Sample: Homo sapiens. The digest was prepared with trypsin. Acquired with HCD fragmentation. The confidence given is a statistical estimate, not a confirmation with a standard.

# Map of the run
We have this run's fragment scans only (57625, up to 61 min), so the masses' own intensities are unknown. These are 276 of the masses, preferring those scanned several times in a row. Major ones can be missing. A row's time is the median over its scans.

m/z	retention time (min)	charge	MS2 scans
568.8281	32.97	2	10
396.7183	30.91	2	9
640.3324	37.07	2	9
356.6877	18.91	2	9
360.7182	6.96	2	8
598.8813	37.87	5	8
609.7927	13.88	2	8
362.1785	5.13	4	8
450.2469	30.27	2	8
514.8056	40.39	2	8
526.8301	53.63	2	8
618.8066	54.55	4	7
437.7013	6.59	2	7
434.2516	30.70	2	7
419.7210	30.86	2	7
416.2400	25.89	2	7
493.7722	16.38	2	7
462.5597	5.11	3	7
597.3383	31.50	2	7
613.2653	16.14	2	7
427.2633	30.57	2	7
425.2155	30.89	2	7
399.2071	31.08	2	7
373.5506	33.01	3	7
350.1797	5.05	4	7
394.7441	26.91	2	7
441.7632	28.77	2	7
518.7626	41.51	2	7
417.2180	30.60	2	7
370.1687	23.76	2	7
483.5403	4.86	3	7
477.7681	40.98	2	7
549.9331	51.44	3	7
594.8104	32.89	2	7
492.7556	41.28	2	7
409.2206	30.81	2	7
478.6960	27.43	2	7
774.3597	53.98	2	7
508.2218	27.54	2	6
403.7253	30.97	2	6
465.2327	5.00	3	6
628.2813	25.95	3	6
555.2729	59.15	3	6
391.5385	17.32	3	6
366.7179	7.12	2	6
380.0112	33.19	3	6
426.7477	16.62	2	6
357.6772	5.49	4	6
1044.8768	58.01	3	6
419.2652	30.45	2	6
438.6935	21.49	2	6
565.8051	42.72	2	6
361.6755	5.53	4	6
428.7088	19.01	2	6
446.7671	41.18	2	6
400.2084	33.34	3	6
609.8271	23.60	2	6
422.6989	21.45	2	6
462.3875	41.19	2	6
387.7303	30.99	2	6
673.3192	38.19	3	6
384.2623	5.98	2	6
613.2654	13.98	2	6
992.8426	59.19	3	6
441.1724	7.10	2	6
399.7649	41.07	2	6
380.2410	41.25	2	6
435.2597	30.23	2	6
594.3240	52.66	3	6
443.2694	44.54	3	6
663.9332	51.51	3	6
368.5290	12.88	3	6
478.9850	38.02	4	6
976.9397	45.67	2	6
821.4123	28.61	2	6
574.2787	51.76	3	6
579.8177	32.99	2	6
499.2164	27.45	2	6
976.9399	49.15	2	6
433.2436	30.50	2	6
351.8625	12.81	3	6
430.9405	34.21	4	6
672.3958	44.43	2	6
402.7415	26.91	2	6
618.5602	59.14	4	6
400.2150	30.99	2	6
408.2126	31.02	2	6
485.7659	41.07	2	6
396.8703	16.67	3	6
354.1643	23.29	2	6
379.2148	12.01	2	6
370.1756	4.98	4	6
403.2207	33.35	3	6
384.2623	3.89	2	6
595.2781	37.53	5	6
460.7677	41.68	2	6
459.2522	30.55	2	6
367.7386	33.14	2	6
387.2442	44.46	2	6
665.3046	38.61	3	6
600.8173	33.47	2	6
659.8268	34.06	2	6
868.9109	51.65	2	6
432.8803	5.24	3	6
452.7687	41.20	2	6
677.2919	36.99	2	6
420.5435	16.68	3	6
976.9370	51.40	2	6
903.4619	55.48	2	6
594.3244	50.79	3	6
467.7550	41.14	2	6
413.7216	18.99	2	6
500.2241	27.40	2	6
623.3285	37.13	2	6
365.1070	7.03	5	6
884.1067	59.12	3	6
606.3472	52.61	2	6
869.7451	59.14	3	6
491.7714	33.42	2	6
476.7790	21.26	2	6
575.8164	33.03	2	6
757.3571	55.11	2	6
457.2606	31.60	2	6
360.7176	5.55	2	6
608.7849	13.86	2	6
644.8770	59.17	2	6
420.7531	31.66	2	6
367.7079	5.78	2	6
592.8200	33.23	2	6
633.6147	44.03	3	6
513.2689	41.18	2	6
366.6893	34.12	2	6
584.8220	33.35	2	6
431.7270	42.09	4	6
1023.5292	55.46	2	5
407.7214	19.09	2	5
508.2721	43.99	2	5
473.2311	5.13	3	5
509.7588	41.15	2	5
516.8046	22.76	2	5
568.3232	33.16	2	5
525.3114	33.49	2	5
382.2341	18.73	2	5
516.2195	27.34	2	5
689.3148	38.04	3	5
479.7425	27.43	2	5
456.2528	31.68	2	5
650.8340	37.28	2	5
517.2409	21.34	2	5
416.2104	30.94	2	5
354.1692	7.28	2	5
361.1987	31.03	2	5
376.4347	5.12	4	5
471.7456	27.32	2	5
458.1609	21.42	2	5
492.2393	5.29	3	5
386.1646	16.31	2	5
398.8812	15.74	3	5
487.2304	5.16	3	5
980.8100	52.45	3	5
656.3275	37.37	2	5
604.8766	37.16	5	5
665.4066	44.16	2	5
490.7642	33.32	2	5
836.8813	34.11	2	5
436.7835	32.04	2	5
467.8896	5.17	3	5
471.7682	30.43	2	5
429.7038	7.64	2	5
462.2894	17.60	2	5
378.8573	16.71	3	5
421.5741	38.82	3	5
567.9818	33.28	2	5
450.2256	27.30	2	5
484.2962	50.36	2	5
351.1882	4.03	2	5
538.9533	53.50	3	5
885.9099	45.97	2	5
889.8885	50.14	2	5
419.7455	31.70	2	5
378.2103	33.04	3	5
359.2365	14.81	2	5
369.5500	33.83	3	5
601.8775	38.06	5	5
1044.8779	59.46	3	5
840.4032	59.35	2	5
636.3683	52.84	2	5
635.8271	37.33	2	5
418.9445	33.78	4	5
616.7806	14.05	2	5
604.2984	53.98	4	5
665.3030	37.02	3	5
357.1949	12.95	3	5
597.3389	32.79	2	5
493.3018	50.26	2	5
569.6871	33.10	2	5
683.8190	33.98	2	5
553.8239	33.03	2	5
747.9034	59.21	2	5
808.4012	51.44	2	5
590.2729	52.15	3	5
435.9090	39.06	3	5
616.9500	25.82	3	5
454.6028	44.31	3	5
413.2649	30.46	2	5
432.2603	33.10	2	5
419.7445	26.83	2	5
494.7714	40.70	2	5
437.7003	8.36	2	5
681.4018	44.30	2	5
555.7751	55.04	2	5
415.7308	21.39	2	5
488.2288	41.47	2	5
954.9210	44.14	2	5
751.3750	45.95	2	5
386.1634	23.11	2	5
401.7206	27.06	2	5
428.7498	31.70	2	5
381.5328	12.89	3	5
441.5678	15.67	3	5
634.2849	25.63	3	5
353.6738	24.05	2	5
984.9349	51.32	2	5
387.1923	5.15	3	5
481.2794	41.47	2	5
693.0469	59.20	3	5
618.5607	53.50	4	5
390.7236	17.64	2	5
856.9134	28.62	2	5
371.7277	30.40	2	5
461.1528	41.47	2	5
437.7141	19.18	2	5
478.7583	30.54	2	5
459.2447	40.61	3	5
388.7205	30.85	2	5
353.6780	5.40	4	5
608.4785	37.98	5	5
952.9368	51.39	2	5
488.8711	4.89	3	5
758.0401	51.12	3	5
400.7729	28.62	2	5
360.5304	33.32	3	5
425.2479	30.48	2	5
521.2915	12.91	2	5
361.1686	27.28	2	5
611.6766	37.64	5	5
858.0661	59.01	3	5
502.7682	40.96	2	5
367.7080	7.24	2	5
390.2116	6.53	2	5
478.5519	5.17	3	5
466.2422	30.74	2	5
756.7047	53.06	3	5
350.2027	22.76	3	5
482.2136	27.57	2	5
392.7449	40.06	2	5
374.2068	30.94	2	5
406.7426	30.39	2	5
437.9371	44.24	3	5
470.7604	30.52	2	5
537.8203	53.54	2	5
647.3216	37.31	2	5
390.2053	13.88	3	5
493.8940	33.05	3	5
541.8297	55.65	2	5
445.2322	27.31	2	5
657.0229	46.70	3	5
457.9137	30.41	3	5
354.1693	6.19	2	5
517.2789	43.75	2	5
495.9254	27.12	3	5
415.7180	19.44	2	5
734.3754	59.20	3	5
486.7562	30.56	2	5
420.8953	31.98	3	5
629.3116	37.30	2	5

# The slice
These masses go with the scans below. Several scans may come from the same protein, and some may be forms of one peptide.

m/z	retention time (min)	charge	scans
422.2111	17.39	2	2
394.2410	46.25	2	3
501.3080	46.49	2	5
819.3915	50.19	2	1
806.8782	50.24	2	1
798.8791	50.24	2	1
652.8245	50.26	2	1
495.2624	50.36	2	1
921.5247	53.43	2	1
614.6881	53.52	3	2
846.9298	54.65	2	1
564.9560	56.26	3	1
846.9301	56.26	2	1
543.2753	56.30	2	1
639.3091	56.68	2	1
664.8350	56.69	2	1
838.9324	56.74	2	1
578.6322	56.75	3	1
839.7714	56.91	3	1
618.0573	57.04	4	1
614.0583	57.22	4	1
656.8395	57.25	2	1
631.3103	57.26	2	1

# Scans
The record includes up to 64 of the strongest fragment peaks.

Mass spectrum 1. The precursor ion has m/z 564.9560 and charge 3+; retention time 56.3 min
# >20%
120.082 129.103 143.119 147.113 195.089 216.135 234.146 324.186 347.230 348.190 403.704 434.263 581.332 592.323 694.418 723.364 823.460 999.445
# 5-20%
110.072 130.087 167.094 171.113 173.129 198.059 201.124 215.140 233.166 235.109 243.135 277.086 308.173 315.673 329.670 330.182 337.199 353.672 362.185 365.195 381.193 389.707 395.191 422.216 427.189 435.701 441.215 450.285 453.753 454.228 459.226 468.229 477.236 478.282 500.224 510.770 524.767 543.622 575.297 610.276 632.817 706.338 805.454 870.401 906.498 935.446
Annotation: imm. H (110.072); imm. F (120.082); y1-H2O (129.103); y1-NH3 (130.087); a2 (143.119); y1 (147.113); internal GH-CO (167.094); b2 (171.113); internal SI-CO (173.129); internal GH (195.089); internal SI (201.124); internal EL-CO (215.140); y2-H2O (216.135); y2 (234.146); internal FS (235.109); internal EL (243.135); internal M(+15.99)E (277.086); internal LGH (308.173); internal LFS-H2O (330.182); a4 (337.199); y3 (347.230); internal LFS (348.190); b7-NH3++ (353.672); b7++ (362.185); b4 (365.195); internal GHIN (422.216); b8-NH3++ (427.189); y4 (434.263); b8++ (435.701); a5 (450.285); y8-NH3++ (477.236); b5 (478.282); b9++ (500.224); parent-CH4SO+++ (543.622); b6-NH3 (575.297); y5 (581.332); b6 (592.323); y6 (694.418); b7-NH3 (706.338); b7 (723.364); y7-H2O (805.454); y7 (823.460); b8 (870.401); y8-CH4SO (906.498); b9-CH4SO (935.446); b9 (999.445)
Candidate peptides:
- GLGHINMM(+15.99)ELFSISK (prob. 99%)
Protein: Phosphoenolpyruvate carboxykinase, cytosolic [GTP] (PCK1, P35558)

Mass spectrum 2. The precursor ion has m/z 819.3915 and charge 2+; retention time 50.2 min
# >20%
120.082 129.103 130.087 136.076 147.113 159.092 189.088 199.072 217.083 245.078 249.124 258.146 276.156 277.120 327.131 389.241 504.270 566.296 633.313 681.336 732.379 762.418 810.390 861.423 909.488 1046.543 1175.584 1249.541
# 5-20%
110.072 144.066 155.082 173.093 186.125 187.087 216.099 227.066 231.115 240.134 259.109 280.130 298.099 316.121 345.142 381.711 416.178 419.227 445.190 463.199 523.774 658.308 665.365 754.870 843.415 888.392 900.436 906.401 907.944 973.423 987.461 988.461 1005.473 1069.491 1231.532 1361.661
Annotation: imm. F (120.082); y1-H2O (129.103); y1-NH3 (130.087); y1 (147.113); imm. W (159.092); internal ED-CO (217.083); internal ED-H2O (227.066); internal ED (245.078); a2 (249.124); y2-H2O (258.146); b2-H2O (259.109); y2 (276.156); b2 (277.120); y3 (389.241); b3-H2O (445.190); b3 (463.199); y4 (504.270); y8++ (523.774); y5 (633.313); y10++ (681.336); y6 (732.379); y11++ (754.870); parent-H2O++ (810.390); y7-H2O (843.415); y7 (861.423); b6-H2O (888.392); b6 (906.401); b7-H2O (987.461); b7-H2O isotope (988.461); b7 (1005.473); y8 (1046.543); y9 (1175.584); b9-H2O (1231.532); b9 (1249.541); y10 (1361.661)
Candidate peptides:
- EFWEK(+57.02)EVEDIEK (prob. 75%)
Protein: Phosphoenolpyruvate carboxykinase, cytosolic [GTP] (PCK1, P35558), if the peptide is right

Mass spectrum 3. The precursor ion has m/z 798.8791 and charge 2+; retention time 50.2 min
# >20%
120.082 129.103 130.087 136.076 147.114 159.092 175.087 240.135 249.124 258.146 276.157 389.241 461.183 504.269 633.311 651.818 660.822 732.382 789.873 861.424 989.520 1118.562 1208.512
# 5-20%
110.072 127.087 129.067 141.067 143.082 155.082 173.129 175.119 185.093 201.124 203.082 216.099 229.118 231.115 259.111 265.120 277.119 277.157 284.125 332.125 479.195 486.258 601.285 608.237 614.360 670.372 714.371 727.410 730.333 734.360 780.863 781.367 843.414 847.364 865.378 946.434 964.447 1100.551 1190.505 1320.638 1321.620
Annotation: imm. F (120.082); y1-H2O (129.103); y1-NH3 (130.087); y1 (147.114); imm. W (159.092); internal EV-CO (201.124); internal EV (229.118); a2 (249.124); y2-H2O (258.146); b2-H2O (259.111); y2 (276.157); b2 (277.119); internal W(+15.99)E (332.125); y3 (389.241); b3-H2O (461.183); b3 (479.195); y4-H2O (486.258); y4 (504.269); b4 (608.237); y5 (633.311); y10-H2O++ (651.818); y10++ (660.822); y6-H2O (714.371); y6 (732.382); y11++ (734.360); parent-H2O++ (789.873); y7-H2O (843.414); b6-H2O (847.364); y7 (861.424); b6 (865.378); b7-H2O (946.434); b7 (964.447); y8 (989.520); y9-H2O (1100.551); y9 (1118.562); b9-H2O (1190.505); b9 (1208.512); y10 (1320.638)
Candidate peptides:
- EFW(+15.99)EKEVEDIEK (prob. 90%)
Protein: Phosphoenolpyruvate carboxykinase, cytosolic [GTP] (PCK1, P35558)

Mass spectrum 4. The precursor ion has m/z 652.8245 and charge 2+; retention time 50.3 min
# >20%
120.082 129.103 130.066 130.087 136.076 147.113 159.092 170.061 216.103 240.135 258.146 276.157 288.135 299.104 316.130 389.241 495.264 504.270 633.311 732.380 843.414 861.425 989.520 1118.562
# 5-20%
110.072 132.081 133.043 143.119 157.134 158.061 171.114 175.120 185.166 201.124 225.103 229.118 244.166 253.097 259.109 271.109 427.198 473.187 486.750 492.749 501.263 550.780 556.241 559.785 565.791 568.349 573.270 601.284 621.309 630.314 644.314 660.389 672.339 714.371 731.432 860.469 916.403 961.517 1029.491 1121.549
Compared with scan 3, this peptide measures about 292.11 Da lighter. The peaks in common include that scan's y2, y3, y4, y5, y6, y7, y8 and y9. Shifted by that mass: that scan's b4 to 316.130 (b2 here), b6 to 573.270 (b4 here), b7 to 672.339 (b5 here), b9 to 916.403 (b7 here).
Annotation: y1-H2O (129.103); y1-NH3 (130.087); y1 (147.113); imm. W (159.092); internal EV-CO (201.124); internal EV (229.118); y2-H2O (258.146); y2 (276.157); a2 (288.135); b2 (316.130); y3 (389.241); b3-NH3 (427.198); internal EVED (473.187); y8-NH3++ (486.750); y8++ (495.264); y4 (504.270); y9-H2O++ (550.780); b4-NH3 (556.241); y9++ (559.785); b4 (573.270); y5 (633.311); parent-NH3++ (644.314); b5 (672.339); y6-H2O (714.371); y6 (732.380); y7-H2O (843.414); y7 (861.425); b7 (916.403); y8 (989.520); b8 (1029.491); y9 (1118.562)
Candidate peptides:
- WEKEVEDIEK (prob. 99%)
Protein: Phosphoenolpyruvate carboxykinase, cytosolic [GTP] (PCK1, P35558)

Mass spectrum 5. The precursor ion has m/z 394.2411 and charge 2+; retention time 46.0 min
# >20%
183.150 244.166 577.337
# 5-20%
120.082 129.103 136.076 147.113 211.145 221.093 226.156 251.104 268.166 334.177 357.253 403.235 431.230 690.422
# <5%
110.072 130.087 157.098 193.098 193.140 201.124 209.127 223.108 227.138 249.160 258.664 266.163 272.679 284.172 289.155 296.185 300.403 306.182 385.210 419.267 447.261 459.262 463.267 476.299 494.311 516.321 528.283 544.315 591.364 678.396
Annotation: y1-H2O (129.103); y1-NH3 (130.087); imm. Y (136.076); y1 (147.113); a2 (183.150); internal GY-CO (193.098); b2 (211.145); internal GY (221.093); y2-H2O (226.156); y2-NH3 (227.138); y2 (244.166); b3 (268.166); internal IGY (334.177); y3 (357.253); a4 (403.235); b4 (431.230); internal IGYI (447.261); a5 (516.321); b5 (544.315); y5 (577.337); y6 (690.422)
Candidate peptides:
- PIGYIPK (prob. 99%)
Protein: Phosphoenolpyruvate carboxykinase, cytosolic [GTP] (PCK1, P35558)

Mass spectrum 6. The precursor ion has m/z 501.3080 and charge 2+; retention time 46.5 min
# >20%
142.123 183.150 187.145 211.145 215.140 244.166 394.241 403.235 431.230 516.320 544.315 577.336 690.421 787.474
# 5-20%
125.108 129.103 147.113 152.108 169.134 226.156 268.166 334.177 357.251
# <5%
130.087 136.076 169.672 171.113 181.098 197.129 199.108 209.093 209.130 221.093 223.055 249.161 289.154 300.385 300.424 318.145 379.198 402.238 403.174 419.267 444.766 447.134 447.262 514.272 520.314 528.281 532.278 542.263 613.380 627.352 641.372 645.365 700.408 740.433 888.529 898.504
Relative to scan 5, this peptide measures about 214.13 Da heavier. The peaks in common include that scan's y1, y2, y3, y5 and y6. Shifted by that mass: that scan's b4 to 645.365 (b6 here).
Annotation: y1-H2O (129.103); y1-NH3 (130.087); imm. Y (136.076); y1 (147.113); internal IG (171.113); internal TP-H2O (181.098); internal PI-CO (183.150); a2 (187.145); b2-H2O (197.129); internal TP (199.108); internal PI (211.145); b2 (215.140); internal GY (221.093); y2-H2O (226.156); y2 (244.166); internal PIG (268.166); internal IGY (334.177); y3 (357.251); y7++ (394.241); internal PIGY (431.230); y8++ (444.766); internal IGYI (447.262); y4 (520.314); internal PIGYI (544.315); y5 (577.336); b6-H2O (627.352); internal PIGYIP (641.372); b6 (645.365); y6 (690.421); b7-H2O (740.433); y7 (787.474); y8 (888.529)
Candidate peptides:
- LTPIGYIPK (prob. 99%)
Protein: Phosphoenolpyruvate carboxykinase, cytosolic [GTP] (PCK1, P35558)

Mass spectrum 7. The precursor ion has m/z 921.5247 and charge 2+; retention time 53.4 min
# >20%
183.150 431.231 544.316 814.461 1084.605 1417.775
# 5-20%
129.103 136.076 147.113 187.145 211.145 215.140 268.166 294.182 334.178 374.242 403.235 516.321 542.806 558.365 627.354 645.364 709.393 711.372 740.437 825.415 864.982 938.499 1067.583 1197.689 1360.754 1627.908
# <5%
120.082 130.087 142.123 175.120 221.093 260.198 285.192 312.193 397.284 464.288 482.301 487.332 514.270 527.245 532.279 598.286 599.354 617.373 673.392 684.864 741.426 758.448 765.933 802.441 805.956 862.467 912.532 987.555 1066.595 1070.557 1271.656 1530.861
Relative to scan 6, the neutral mass is about 840.43 Da heavier. Recurring here: that scan's b2, b6 and y1. Moved by the same mass: scan 6's y2 to 1084.605 (y9 here), y3 to 1197.689 (y10 here), y4 to 1360.754 (y11 here), y5 to 1417.775 (y12 here), y6 to 1530.861 (y13 here).
Annotation: y1-H2O (129.103); y1-NH3 (130.087); imm. Y (136.076); y1 (147.113); internal PI-CO (183.150); a2 (187.145); internal PI (211.145); b2 (215.140); internal GY (221.093); y2 (260.198); internal PIG (268.166); b3-H2O (294.182); b3 (312.193); internal IGY (334.178); y3 (374.242); internal PIGY (431.231); b5-H2O (464.288); b5 (482.301); internal PK(+57.02)ED (527.245); y9++ (542.806); internal PIGYI (544.316); y5 (558.365); internal PK(+57.02)EDA (598.286); y10++ (599.354); a6 (617.373); b6-H2O (627.354); b6 (645.364); y6 (673.392); y12++ (709.393); internal PK(+57.02)EDAL (711.372); b7-H2O (740.437); b7 (758.448); y13++ (765.933); y7 (802.441); y14++ (814.461); y15++ (864.982); y8 (987.555); y9-H2O (1066.595); y9-NH3 (1067.583); y9 (1084.605); y10 (1197.689); y11 (1360.754); y12 (1417.775); y13 (1530.861); y14 (1627.908)
Candidate peptides:
- LTPIGYIPK(+57.02)EDALNLK (prob. 70%)
Protein: Phosphoenolpyruvate carboxykinase, cytosolic [GTP] (PCK1, P35558), if the peptide is right

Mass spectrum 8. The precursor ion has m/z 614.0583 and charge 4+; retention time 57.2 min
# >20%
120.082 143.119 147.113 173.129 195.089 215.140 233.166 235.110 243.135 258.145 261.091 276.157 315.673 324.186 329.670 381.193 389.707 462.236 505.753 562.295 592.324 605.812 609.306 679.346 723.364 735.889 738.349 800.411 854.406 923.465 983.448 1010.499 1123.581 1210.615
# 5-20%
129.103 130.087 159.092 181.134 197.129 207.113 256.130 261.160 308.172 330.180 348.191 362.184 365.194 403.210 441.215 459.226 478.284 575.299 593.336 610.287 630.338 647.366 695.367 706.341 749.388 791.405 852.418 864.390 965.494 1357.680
Against scan 1, this peptide measures about 760.36 Da heavier. Recurring here: scan 1's b4, b5, b6, b7, b7++ and y1.
Annotation: imm. F (120.082); y1-H2O (129.103); y1-NH3 (130.087); a2 (143.119); y1 (147.113); imm. W (159.092); internal GH (195.089); internal FS-CO (207.113); internal EL-CO (215.140); internal LF-CO (233.166); internal FS (235.110); internal EL (243.135); y2-H2O (258.145); internal ME (261.091); internal LF (261.160); y2 (276.157); internal LGH (308.172); internal LFS-H2O (330.180); internal LFS (348.191); b7++ (362.184); b4 (365.194); y3 (462.236); b5 (478.284); y7++ (505.753); y8++ (562.295); b6-NH3 (575.299); b6 (592.324); y9++ (605.812); y4 (609.306); y10++ (679.346); a7 (695.367); b7-NH3 (706.341); b7 (723.364); y11++ (735.889); y5 (738.349); y12-H2O++ (791.405); y12++ (800.411); b8 (854.406); y6 (923.465); b9 (983.448); y7 (1010.499); y8 (1123.581); y9 (1210.615); y10 (1357.680)
Candidate peptides:
- GLGHINMMELFSISK(+57.02)EFWEK (prob. 90%)
Protein: Phosphoenolpyruvate carboxykinase, cytosolic [GTP] (PCK1, P35558)

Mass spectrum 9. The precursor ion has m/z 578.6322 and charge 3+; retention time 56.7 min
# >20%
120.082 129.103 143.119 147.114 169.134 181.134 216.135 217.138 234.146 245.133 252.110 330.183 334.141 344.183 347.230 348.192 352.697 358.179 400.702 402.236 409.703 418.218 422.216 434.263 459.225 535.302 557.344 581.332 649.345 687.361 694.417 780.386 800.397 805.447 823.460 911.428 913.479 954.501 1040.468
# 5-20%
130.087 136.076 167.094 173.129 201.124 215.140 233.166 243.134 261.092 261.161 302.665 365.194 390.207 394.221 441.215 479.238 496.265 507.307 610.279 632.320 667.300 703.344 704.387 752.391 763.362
Against scan 1, this peptide measures about 41.03 Da heavier. Shared peaks include that scan's y1, y2, y3, y4, y5, y6 and y7. Shifted by that mass: that scan's b8 to 911.428, b9 to 1040.468.
Annotation: imm. F (120.082); y1-H2O (129.103); y1-NH3 (130.087); a2 (143.119); y1 (147.114); internal SI-CO (173.129); internal SI (201.124); internal EL-CO (215.140); y2-H2O (216.135); internal LF-CO (233.166); y2 (234.146); internal EL (243.134); internal GH(+57.02) (252.110); internal ME (261.092); internal LF (261.161); internal LFS-H2O (330.183); y3 (347.230); internal LFS (348.192); internal LGH(+57.02) (365.194); internal ELF (390.207); a4 (394.221); b4 (422.216); y4 (434.263); internal GH(+57.02)IN (479.238); a5 (507.307); b5 (535.302); y5 (581.332); b6-NH3 (632.320); b6 (649.345); y6 (694.417); a7 (752.391); b7-NH3 (763.362); b7 (780.386); y7-H2O (805.447); y7 (823.460); b8 (911.428); y8 (954.501); b9 (1040.468)
Candidate peptides:
- GLGH(+57.02)INMMELFSISK (prob. 60%)
- (+57.02)-GLGHINMMELFSISK (prob. 10%)
Protein: Phosphoenolpyruvate carboxykinase, cytosolic [GTP] (PCK1, P35558), if the peptide is right

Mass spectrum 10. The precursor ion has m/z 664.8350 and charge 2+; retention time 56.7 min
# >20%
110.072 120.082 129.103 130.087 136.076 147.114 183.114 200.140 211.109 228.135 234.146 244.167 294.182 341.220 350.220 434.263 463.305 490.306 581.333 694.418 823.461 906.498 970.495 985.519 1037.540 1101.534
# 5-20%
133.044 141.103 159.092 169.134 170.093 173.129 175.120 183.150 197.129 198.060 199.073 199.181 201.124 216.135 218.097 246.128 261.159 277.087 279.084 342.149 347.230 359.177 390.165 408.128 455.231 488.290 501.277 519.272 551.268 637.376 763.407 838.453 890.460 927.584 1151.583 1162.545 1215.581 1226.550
Against scan 1, this peptide measures about 364.19 Da lighter. Shared peaks include that scan's y1, y2, y3, y4, y5, y6 and y7. Shifted by that mass: scan 1's b6 to 228.135 (b2 here), b7 to 359.177 (b3 here).
Annotation: imm. F (120.082); y1-H2O (129.103); y1-NH3 (130.087); y1 (147.114); internal SI-CO (173.129); internal SI-H2O (183.114); a2 (200.140); internal SI (201.124); b2-NH3 (211.109); y2-H2O (216.135); b2 (228.135); y2 (234.146); internal LF (261.159); internal M(+15.99)E (277.087); internal MM(+15.99) (279.084); b3-NH3 (342.149); y3 (347.230); b3 (359.177); internal MM(+15.99)E (408.128); y4 (434.263); y9-CH4SO++ (519.272); y9++ (551.268); y5 (581.333); y6 (694.418); y7 (823.461); y8-CH4SO (906.498); y8 (970.495); y9-CH4SO (1037.540); y9 (1101.534); y10-CH4SO (1151.583); y10 (1215.581)
Candidate peptides:
- INMM(+15.99)ELFSISK (prob. 99%)
Protein: Phosphoenolpyruvate carboxykinase, cytosolic [GTP] (PCK1, P35558)

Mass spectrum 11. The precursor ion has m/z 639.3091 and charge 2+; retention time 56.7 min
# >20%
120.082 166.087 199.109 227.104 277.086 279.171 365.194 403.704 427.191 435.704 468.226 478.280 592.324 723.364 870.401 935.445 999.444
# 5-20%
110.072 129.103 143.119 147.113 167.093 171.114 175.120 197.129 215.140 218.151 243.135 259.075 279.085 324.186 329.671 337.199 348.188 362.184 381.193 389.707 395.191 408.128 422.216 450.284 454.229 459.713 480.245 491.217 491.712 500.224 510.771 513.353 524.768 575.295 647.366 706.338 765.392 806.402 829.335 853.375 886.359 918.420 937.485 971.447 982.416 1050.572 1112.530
Relative to scan 1, the neutral mass is about 415.24 Da lighter. Recurring here: scan 1's b5, b6, b7, b7++, b8, b8++, b9 and b9++. Shifted by that mass: that scan's y5 to 166.087 (y1 here), y6 to 279.171 (y2 here).
Annotation: imm. H (110.072); imm. F (120.082); a2 (143.119); y1 (166.087); b2 (171.114); internal EL-CO (215.140); internal EL (243.135); internal M(+15.99)E-H2O (259.075); internal M(+15.99)E (277.086); internal MM(+15.99) (279.085); y2 (279.171); a4 (337.199); b7++ (362.184); b4 (365.194); internal MM(+15.99)E (408.128); internal GHIN (422.216); b8-NH3++ (427.191); b8++ (435.704); a5 (450.284); b5 (478.280); b9-H2O++ (491.217); b9-NH3++ (491.712); b9++ (500.224); b6-NH3 (575.295); b6 (592.324); b7-NH3 (706.338); b7 (723.364); b8-CH4SO (806.402); b8-NH3 (853.375); b8 (870.401); b9-CH4SO (935.445); a9 (971.447); b9-NH3 (982.416); b9 (999.444); b10 (1112.530)
Candidate peptides:
- GLGHINMM(+15.99)ELF (prob. 99%)
Protein: Phosphoenolpyruvate carboxykinase, cytosolic [GTP] (PCK1, P35558)

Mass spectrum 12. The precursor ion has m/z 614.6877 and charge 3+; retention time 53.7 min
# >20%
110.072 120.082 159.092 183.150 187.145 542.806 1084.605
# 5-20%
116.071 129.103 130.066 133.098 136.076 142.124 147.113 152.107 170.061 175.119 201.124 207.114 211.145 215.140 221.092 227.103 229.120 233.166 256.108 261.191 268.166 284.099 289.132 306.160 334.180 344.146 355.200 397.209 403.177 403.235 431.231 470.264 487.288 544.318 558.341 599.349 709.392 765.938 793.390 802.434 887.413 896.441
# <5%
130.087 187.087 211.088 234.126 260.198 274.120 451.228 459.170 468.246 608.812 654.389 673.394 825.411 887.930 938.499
Against scan 6, this peptide measures about 840.44 Da heavier. Shared peaks include that scan's b2 and y1. Moved by the same mass: that scan's y2 to 1084.605 (y9 here).
Annotation: y1-H2O (129.103); y1-NH3 (130.087); imm. Y (136.076); y1 (147.113); a2 (187.145); b2 (215.140); y2 (260.198); internal PIG (268.166); internal IGY (334.180); internal PIGY (431.231); y9++ (542.806); internal PIGYI (544.318); y10++ (599.349); y6 (673.394); y12++ (709.392); y13++ (765.938); y7 (802.434); y9 (1084.605)
Candidate peptides:
- LTPIGYIPK(+57.02)EDALNLK (prob. 70%)
Protein: Phosphoenolpyruvate carboxykinase, cytosolic [GTP] (PCK1, P35558), if the peptide is right

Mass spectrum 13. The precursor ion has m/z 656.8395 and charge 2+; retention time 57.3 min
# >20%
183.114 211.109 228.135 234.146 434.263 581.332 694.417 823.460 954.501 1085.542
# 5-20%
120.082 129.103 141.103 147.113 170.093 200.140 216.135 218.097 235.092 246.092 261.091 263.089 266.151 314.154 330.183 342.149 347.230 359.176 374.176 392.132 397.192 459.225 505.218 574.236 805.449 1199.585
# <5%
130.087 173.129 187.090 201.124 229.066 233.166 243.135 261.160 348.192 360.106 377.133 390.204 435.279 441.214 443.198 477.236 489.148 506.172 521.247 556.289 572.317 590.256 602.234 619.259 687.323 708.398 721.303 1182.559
Relative to scan 10, the neutral mass is about 15.99 Da lighter. The peaks in common include scan 10's b3, y1, y2, y3, y4, y5, y6 and y7. Shifted by that mass: scan 10's y8 to 954.501, y9 to 1085.542, y10 to 1199.585.
Annotation: imm. F (120.082); y1-H2O (129.103); y1-NH3 (130.087); y1 (147.113); internal SI-CO (173.129); internal SI-H2O (183.114); a2 (200.140); internal SI (201.124); b2-NH3 (211.109); y2-H2O (216.135); internal NM-CO (218.097); b2 (228.135); internal LF-CO (233.166); y2 (234.146); internal EL (243.135); internal NM (246.092); internal ME (261.091); internal LF (261.160); internal MM (263.089); internal LFS-H2O (330.183); b3-NH3 (342.149); y3 (347.230); internal LFS (348.192); b3 (359.176); internal MEL (374.176); internal NMM (377.133); internal ELF (390.204); internal MME (392.132); y4 (434.263); internal ELFS (477.236); internal MMEL (505.218); internal NMME (506.172); internal MELF (521.247); y5 (581.332); b5-NH3 (602.234); b5 (619.259); y6 (694.417); y7-H2O (805.449); y7 (823.460); y8 (954.501); y9 (1085.542); y10-NH3 (1182.559); y10 (1199.585)
Candidate peptides:
- INMMELFSISK (prob. 99%)
Protein: Phosphoenolpyruvate carboxykinase, cytosolic [GTP] (PCK1, P35558)

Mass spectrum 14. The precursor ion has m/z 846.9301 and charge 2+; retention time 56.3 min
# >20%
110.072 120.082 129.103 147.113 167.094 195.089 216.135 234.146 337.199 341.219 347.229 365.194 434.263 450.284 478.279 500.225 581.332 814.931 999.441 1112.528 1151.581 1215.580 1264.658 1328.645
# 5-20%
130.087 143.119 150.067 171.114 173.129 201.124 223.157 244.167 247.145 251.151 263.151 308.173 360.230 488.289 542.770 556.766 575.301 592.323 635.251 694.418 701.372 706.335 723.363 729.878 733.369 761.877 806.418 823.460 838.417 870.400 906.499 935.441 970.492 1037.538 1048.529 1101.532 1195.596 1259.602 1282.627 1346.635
The same neutral mass as scan 1, in a different charge state and at about the same time. Shared peaks include that scan's b9++, y1, y2, y3, y4, y5, y6 and y7.
Annotation: imm. H (110.072); imm. F (120.082); y1-H2O (129.103); y1-NH3 (130.087); a2 (143.119); y1 (147.113); internal GH-CO (167.094); b2 (171.114); internal SI-CO (173.129); internal GH (195.089); internal SI (201.124); y2-H2O (216.135); internal HI-CO (223.157); y2 (234.146); internal HI (251.151); internal LGH (308.173); a4 (337.199); y3 (347.229); b4 (365.194); y4 (434.263); a5 (450.284); b5 (478.279); b9++ (500.225); b10++ (556.766); b6-NH3 (575.301); y5 (581.332); b6 (592.323); y6 (694.418); b7-NH3 (706.335); b7 (723.363); y13-CH4SO++ (729.878); y12++ (733.369); y13++ (761.877); parent-CH4SO++ (814.931); y7 (823.460); parent-NH3++ (838.417); b8 (870.400); y8-CH4SO (906.499); b9-CH4SO (935.441); y8 (970.492); b9 (999.441); y9-CH4SO (1037.538); b10-CH4SO (1048.529); y9 (1101.532); b10 (1112.528); y10-CH4SO (1151.581); b11-CH4SO (1195.596); y10 (1215.580); b11 (1259.602); y11-CH4SO (1264.658); b12-CH4SO (1282.627); b12 (1346.635)
Candidate peptides:
- GLGHINMM(+15.99)ELFSISK (prob. 99%)
Protein: Phosphoenolpyruvate carboxykinase, cytosolic [GTP] (PCK1, P35558)

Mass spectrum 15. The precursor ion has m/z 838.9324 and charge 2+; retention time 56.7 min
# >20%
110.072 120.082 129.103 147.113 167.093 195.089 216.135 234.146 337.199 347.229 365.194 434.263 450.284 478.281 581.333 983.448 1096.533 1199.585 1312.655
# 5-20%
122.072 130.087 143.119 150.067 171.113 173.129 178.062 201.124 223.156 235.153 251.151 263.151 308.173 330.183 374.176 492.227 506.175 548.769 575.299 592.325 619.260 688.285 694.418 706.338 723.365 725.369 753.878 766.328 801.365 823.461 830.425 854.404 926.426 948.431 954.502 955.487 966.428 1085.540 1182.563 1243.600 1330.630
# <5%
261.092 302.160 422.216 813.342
Compared with scan 14, the neutral mass is about 16.00 Da lighter. Shared peaks include that scan's b7, y1, y2, y3, y4, y5, y6 and y7. Shifted by that mass, divided by the ion's charge: that scan's b8 to 854.404, b9 to 983.448, b9++ to 492.227, b10 to 1096.533, b10++ to 548.769.
Annotation: imm. H (110.072); imm. F (120.082); y1-H2O (129.103); y1-NH3 (130.087); a2 (143.119); y1 (147.113); internal GH-CO (167.093); b2 (171.113); internal SI-CO (173.129); internal GH (195.089); internal SI (201.124); y2-H2O (216.135); internal HI-CO (223.156); y2 (234.146); internal HI (251.151); internal ME (261.092); internal LGH (308.173); a4 (337.199); y3 (347.229); b4 (365.194); internal MEL (374.176); internal GHIN (422.216); y4 (434.263); a5 (450.284); b5 (478.281); b9++ (492.227); internal NMME (506.175); b10++ (548.769); b6-NH3 (575.299); y5 (581.333); b6 (592.325); y6 (694.418); b7-NH3 (706.338); b7 (723.365); y12++ (725.369); y13++ (753.878); y7 (823.461); parent-NH3++ (830.425); b8 (854.404); y8 (954.502); b9-NH3 (966.428); b9 (983.448); y9 (1085.540); b10 (1096.533); y10-NH3 (1182.563); y10 (1199.585); b11 (1243.600); b12 (1330.630)
Candidate peptides:
- GLGHINMMELFSISK (prob. 99%)
Protein: Phosphoenolpyruvate carboxykinase, cytosolic [GTP] (PCK1, P35558)

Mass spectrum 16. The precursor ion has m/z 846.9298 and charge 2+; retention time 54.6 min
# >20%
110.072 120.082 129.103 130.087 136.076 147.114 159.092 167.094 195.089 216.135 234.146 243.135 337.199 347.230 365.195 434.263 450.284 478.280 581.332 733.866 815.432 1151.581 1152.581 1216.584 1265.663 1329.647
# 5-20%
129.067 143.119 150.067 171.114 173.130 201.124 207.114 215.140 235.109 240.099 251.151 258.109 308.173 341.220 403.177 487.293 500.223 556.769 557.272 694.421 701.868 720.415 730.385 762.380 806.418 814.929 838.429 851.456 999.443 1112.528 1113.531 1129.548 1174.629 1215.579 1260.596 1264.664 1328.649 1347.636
The same precursor as scan 14, but 2 min earlier. A modification may sit on another residue here, which would move the fragments between the two sites. Recurring here: that scan's b10++, y1, y2, y3, y4, y5, y6 and y10.
Annotation: imm. H (110.072); imm. F (120.082); y1-H2O (129.103); y1-NH3 (130.087); a2 (143.119); y1 (147.114); internal GH-CO (167.094); b2 (171.114); internal SI-CO (173.130); internal GH (195.089); internal SI (201.124); internal FS-CO (207.114); internal EL-CO (215.140); y2-H2O (216.135); y2 (234.146); internal FS (235.109); internal EL (243.135); internal HI (251.151); internal LGH (308.173); a4 (337.199); y3 (347.230); b4 (365.195); y4 (434.263); a5 (450.284); b5 (478.280); b9++ (500.223); b10++ (556.769); b10++ isotope (557.272); y5 (581.332); y6 (694.421); parent-CH4SO++ (814.929); b9 (999.443); b10 (1112.528); b10 isotope (1113.531); y10-CH4SO (1151.581); y10-CH4SO isotope (1152.581); y10 (1215.579); y10 isotope (1216.584); y11-CH4SO (1264.664)
Candidate peptides:
- GLGHINM(+15.99)MELFSISK (prob. 65%)
- GLGHINMM(+15.99)ELFSISK (prob. 30%)
Protein: Phosphoenolpyruvate carboxykinase, cytosolic [GTP] (PCK1, P35558)

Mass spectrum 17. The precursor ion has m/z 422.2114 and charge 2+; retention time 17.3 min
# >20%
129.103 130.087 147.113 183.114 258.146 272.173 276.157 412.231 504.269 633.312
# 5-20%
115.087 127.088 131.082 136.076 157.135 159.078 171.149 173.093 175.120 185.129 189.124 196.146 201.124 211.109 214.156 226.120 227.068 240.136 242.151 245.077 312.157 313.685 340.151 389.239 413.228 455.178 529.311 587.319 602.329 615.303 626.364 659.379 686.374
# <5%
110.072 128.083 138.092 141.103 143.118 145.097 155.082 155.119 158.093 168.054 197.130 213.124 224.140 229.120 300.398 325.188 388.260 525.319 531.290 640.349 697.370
Compared with scan 4, the neutral mass is about 461.23 Da lighter. Recurring here: that scan's y1, y2, y3, y4 and y5. Shifted by that mass: scan 4's b5 to 211.109 (b2 here), b7 to 455.178 (b4 here).
Annotation: y1-H2O (129.103); y1-NH3 (130.087); y1 (147.113); a2 (183.114); internal VE-CO (201.124); b2 (211.109); internal ED-H2O (227.068); internal VE (229.120); internal ED (245.077); y2-H2O (258.146); y2 (276.157); a3 (312.157); b3 (340.151); y3 (389.239); b4 (455.178); y4 (504.269); y5-H2O (615.303); y5 (633.312)
Candidate peptides:
- E(-18.01)VEDIEK (prob. 55%)
- EVE(-18.01)DIEK (prob. 30%)
Protein: Phosphoenolpyruvate carboxykinase, cytosolic [GTP] (PCK1, P35558)

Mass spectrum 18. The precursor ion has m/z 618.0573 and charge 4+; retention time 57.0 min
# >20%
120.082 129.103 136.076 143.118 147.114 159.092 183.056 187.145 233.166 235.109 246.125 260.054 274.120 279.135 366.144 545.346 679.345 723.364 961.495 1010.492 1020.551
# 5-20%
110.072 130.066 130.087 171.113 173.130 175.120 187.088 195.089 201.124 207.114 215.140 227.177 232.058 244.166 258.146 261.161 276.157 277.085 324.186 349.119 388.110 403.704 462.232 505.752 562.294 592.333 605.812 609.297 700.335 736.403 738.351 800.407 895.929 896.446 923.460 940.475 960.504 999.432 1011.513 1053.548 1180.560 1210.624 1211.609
Compared with scan 8, this peptide measures about 16.00 Da heavier. Recurring here: that scan's y6, y7, y7++, y8++, y9, y9++, y10++ and y12++. Moved by the same mass: scan 8's b9 to 999.432.
Annotation: imm. H (110.072); imm. F (120.082); y1-H2O (129.103); y2-NH3++ (130.066); y1-NH3 (130.087); a2 (143.118); y1 (147.114); imm. W (159.092); b2 (171.113); internal SI-CO (173.130); internal GH (195.089); internal SI (201.124); internal FS-CO (207.114); internal LF-CO (233.166); internal FS (235.109); y2-H2O (258.146); internal LF (261.161); y2 (276.157); internal M(+15.99)E (277.085); y3 (462.232); y7++ (505.752); y8++ (562.294); y9++ (605.812); y4 (609.297); y10++ (679.345); b7 (723.364); y5 (738.351); y12++ (800.407); y6 (923.460); b9 (999.432); y7 (1010.492); y9 (1210.624)
Candidate peptides:
- GLGHINMM(+15.99)ELFSISK(+57.02)EFWEK (prob. 85%)
Protein: Phosphoenolpyruvate carboxykinase, cytosolic [GTP] (PCK1, P35558)

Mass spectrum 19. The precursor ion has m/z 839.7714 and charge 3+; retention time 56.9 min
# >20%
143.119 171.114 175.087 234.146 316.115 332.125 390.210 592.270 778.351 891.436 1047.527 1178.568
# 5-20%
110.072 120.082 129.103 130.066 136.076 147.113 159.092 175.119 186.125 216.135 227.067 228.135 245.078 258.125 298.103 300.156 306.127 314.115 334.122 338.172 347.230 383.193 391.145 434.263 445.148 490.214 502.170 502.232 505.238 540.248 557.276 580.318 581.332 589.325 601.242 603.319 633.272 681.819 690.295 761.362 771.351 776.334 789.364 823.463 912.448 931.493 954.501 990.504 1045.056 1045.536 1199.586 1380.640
Annotation: imm. H (110.072); imm. F (120.082); y1-H2O (129.103); y1 (147.113); y2-H2O (216.135); b2-H2O (227.067); y2 (234.146); b2 (245.078); b3-H2O (298.103); b3 (316.115); y3 (347.230); y4 (434.263); y5 (581.332); b11++ (603.319); y7 (823.463); b16++ (912.448); y16++ (931.493); y8 (954.501); y18++ (1045.056); y10 (1199.586)
Candidate peptides:
- EDALNLK(+57.02)GLGHINMMELFSISK (prob. 50%)
- EDALNLKGLGH(+57.02)INMMELFSISK (prob. 20%)
Protein: Phosphoenolpyruvate carboxykinase, cytosolic [GTP] (PCK1, P35558), if the peptide is right

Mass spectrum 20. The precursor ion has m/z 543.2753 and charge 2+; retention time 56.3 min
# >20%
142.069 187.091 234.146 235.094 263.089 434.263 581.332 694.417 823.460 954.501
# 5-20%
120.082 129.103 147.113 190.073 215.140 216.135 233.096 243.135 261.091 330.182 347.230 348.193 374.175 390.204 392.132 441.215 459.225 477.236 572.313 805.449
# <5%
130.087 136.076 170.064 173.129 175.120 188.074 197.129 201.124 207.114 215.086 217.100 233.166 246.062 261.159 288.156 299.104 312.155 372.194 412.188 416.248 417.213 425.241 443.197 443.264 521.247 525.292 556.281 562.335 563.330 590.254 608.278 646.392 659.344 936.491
Relative to scan 13, the neutral mass is about 227.13 Da lighter. Shared peaks include that scan's y1, y2, y3, y4, y5, y6, y7 and y8. Shifted by that mass: that scan's b5 to 392.132 (b3 here).
Annotation: imm. F (120.082); y1-H2O (129.103); y1-NH3 (130.087); y1 (147.113); internal SI-CO (173.129); internal SI (201.124); internal EL-CO (215.140); y2-H2O (216.135); internal ME-CO (233.096); internal LF-CO (233.166); y2 (234.146); a2 (235.094); internal EL (243.135); internal ME (261.091); internal LF (261.159); b2 (263.089); internal SIS (288.156); internal LFS-H2O (330.182); y3 (347.230); internal LFS (348.193); internal ELF-H2O (372.194); internal MEL (374.175); internal ELF (390.204); b3 (392.132); y4-H2O (416.248); y4 (434.263); internal ELFS (477.236); internal MELF (521.247); y5 (581.332); y6 (694.417); y7-H2O (805.449); y7 (823.460); y8-H2O (936.491); y8 (954.501)
Candidate peptides:
- MMELFSISK (prob. 99%)
Protein: Phosphoenolpyruvate carboxykinase, cytosolic [GTP] (PCK1, P35558)

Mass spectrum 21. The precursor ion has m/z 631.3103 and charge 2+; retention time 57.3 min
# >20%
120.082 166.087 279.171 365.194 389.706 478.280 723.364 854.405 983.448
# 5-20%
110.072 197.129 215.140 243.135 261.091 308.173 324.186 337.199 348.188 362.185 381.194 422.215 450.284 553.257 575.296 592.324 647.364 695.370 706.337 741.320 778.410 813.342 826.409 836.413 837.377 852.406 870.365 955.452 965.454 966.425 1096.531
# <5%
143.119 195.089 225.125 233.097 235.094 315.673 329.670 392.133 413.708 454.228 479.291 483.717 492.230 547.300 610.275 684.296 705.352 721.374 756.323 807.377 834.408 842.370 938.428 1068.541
Compared with scan 11, this peptide measures about 16.00 Da lighter. The peaks in common include that scan's b4, b5, b6, b7, b7++, y1 and y2. Moved by the same mass, divided by the ion's charge: that scan's b8 to 854.405, b9 to 983.448, b9++ to 492.230, b10 to 1096.531.
Annotation: imm. H (110.072); imm. F (120.082); a2 (143.119); y1 (166.087); internal GH (195.089); internal EL-CO (215.140); internal EL-H2O (225.125); internal ME-CO (233.097); internal EL (243.135); internal ME (261.091); y2 (279.171); internal LGH (308.173); a4 (337.199); b7++ (362.185); b4 (365.194); internal MME (392.133); internal GHIN (422.215); a5 (450.284); b5 (478.280); b9-NH3++ (483.717); b9++ (492.230); b6-NH3 (575.296); b6 (592.324); a7 (695.370); b7-H2O (705.352); b7-NH3 (706.337); b7 (723.364); a8 (826.409); b8-NH3 (837.377); b8 (854.405); a9 (955.452); b9-NH3 (966.425); b9 (983.448); a10 (1068.541); b10 (1096.531)
Candidate peptides:
- GLGHINMMELF (prob. 99%)
Protein: Phosphoenolpyruvate carboxykinase, cytosolic [GTP] (PCK1, P35558)

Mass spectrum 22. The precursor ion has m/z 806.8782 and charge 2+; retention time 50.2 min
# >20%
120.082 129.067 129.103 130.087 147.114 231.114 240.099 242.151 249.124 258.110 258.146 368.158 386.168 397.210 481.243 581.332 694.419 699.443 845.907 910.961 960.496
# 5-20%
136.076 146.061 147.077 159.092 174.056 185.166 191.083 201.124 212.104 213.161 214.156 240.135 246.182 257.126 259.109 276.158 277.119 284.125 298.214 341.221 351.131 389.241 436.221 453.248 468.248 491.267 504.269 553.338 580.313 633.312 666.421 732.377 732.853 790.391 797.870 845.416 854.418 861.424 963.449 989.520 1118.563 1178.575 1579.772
Relative to scan 3, the neutral mass is about 16.00 Da heavier. Recurring here: scan 3's y2, y3, y4, y5, y6, y7, y8 and y9.
Annotation: imm. F (120.082); y1-H2O (129.103); y1-NH3 (130.087); y1 (147.114); imm. W (159.092); a2 (249.124); y2-H2O (258.146); b2-H2O (259.109); y2 (276.158); b2 (277.119); y3 (389.241); y4 (504.269); y5 (633.312); y6 (732.377); parent-H2O++ (797.870); y7 (861.424); y8 (989.520); y9 (1118.563)
Candidate peptides:
- EFW(+31.99)EKEVEDIEK (prob. 90%)
Protein: Phosphoenolpyruvate carboxykinase, cytosolic [GTP] (PCK1, P35558)

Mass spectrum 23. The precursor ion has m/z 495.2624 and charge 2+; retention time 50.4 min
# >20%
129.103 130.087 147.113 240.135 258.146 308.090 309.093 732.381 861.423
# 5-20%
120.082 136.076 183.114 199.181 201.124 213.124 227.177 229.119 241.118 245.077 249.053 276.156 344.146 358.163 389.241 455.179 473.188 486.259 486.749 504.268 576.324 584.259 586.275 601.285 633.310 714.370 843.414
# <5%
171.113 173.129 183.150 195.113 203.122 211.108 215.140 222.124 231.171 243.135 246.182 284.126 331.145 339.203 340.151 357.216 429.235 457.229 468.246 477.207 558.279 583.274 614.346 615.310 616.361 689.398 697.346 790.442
Relative to scan 4, this peptide measures about 315.12 Da lighter. Shared peaks include scan 4's y1, y2, y3, y4, y5, y6 and y7. Moved by the same mass: scan 4's b4 to 258.146 (b2 here), b5 to 357.216 (b3 here), b7 to 601.285 (b5 here), b8 to 714.370 (b6 here).
Annotation: y1-H2O (129.103); y1-NH3 (130.087); y1 (147.113); internal EV-CO (201.124); internal EV-H2O (211.108); internal IE-CO (215.140); internal EV (229.119); b2-H2O (240.135); b2-NH3 (241.118); internal IE (243.135); internal ED (245.077); b2 (258.146); y2 (276.156); b3-H2O (339.203); internal EVE-H2O (340.151); internal VED (344.146); b3 (357.216); internal EVE (358.163); y3 (389.241); internal VEDI (457.229); b4-H2O (468.246); internal EVED (473.188); b4 (486.259); parent-NH3++ (486.749); y4 (504.268); b5-H2O (583.274); b5-NH3 (584.259); b5 (601.285); y5 (633.310); b6-NH3 (697.346); b6 (714.370); y6 (732.381); b7 (843.414); y7 (861.423)
Candidate peptides:
- KEVEDIEK (prob. 99%)
Protein: Phosphoenolpyruvate carboxykinase, cytosolic [GTP] (PCK1, P35558)

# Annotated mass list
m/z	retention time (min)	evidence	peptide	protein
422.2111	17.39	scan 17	E(-18.01)VEDIEK (site uncertain)	PCK1
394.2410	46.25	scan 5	PIGYIPK	PCK1
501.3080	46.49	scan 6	LTPIGYIPK	PCK1
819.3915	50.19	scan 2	EFWEK(+57.02)EVEDIEK (uncertain)	PCK1, if the peptide is right
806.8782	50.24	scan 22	EFW(+31.99)EKEVEDIEK	PCK1
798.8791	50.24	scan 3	EFW(+15.99)EKEVEDIEK	PCK1
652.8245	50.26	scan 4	WEKEVEDIEK	PCK1
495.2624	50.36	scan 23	KEVEDIEK	PCK1
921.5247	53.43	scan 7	LTPIGYIPK(+57.02)EDALNLK (uncertain)	PCK1, if the peptide is right
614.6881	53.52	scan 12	LTPIGYIPK(+57.02)EDALNLK (uncertain)	PCK1, if the peptide is right
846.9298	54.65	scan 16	GLGHINM(+15.99)MELFSISK (site uncertain)	PCK1
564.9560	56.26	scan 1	GLGHINMM(+15.99)ELFSISK	PCK1
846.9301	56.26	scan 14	GLGHINMM(+15.99)ELFSISK	PCK1
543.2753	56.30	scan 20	MMELFSISK	PCK1
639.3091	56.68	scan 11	GLGHINMM(+15.99)ELF	PCK1
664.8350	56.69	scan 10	INMM(+15.99)ELFSISK	PCK1
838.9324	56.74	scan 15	GLGHINMMELFSISK	PCK1
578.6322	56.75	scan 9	GLGH(+57.02)INMMELFSISK (uncertain)	PCK1, if the peptide is right
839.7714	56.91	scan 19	EDALNLK(+57.02)GLGHINMMELFSISK (only a guess)	PCK1, if the peptide is right
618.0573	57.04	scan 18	GLGHINMM(+15.99)ELFSISK(+57.02)EFWEK	PCK1
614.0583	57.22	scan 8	GLGHINMMELFSISK(+57.02)EFWEK	PCK1
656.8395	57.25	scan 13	INMMELFSISK	PCK1
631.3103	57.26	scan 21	GLGHINMMELF	PCK1

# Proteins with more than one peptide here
- Scans 1, 3, 4, 5, 6, 8, 10, 11, 13, 14, 15, 16, 17, 18, 20, 21, 22 and 23: 11 peptides of Phosphoenolpyruvate carboxykinase, cytosolic [GTP] (PCK1, P35558). These scans cover residues 552-560 and 568-594 of its 622 residues. Scans 2, 7, 9, 12 and 19 may belong here too.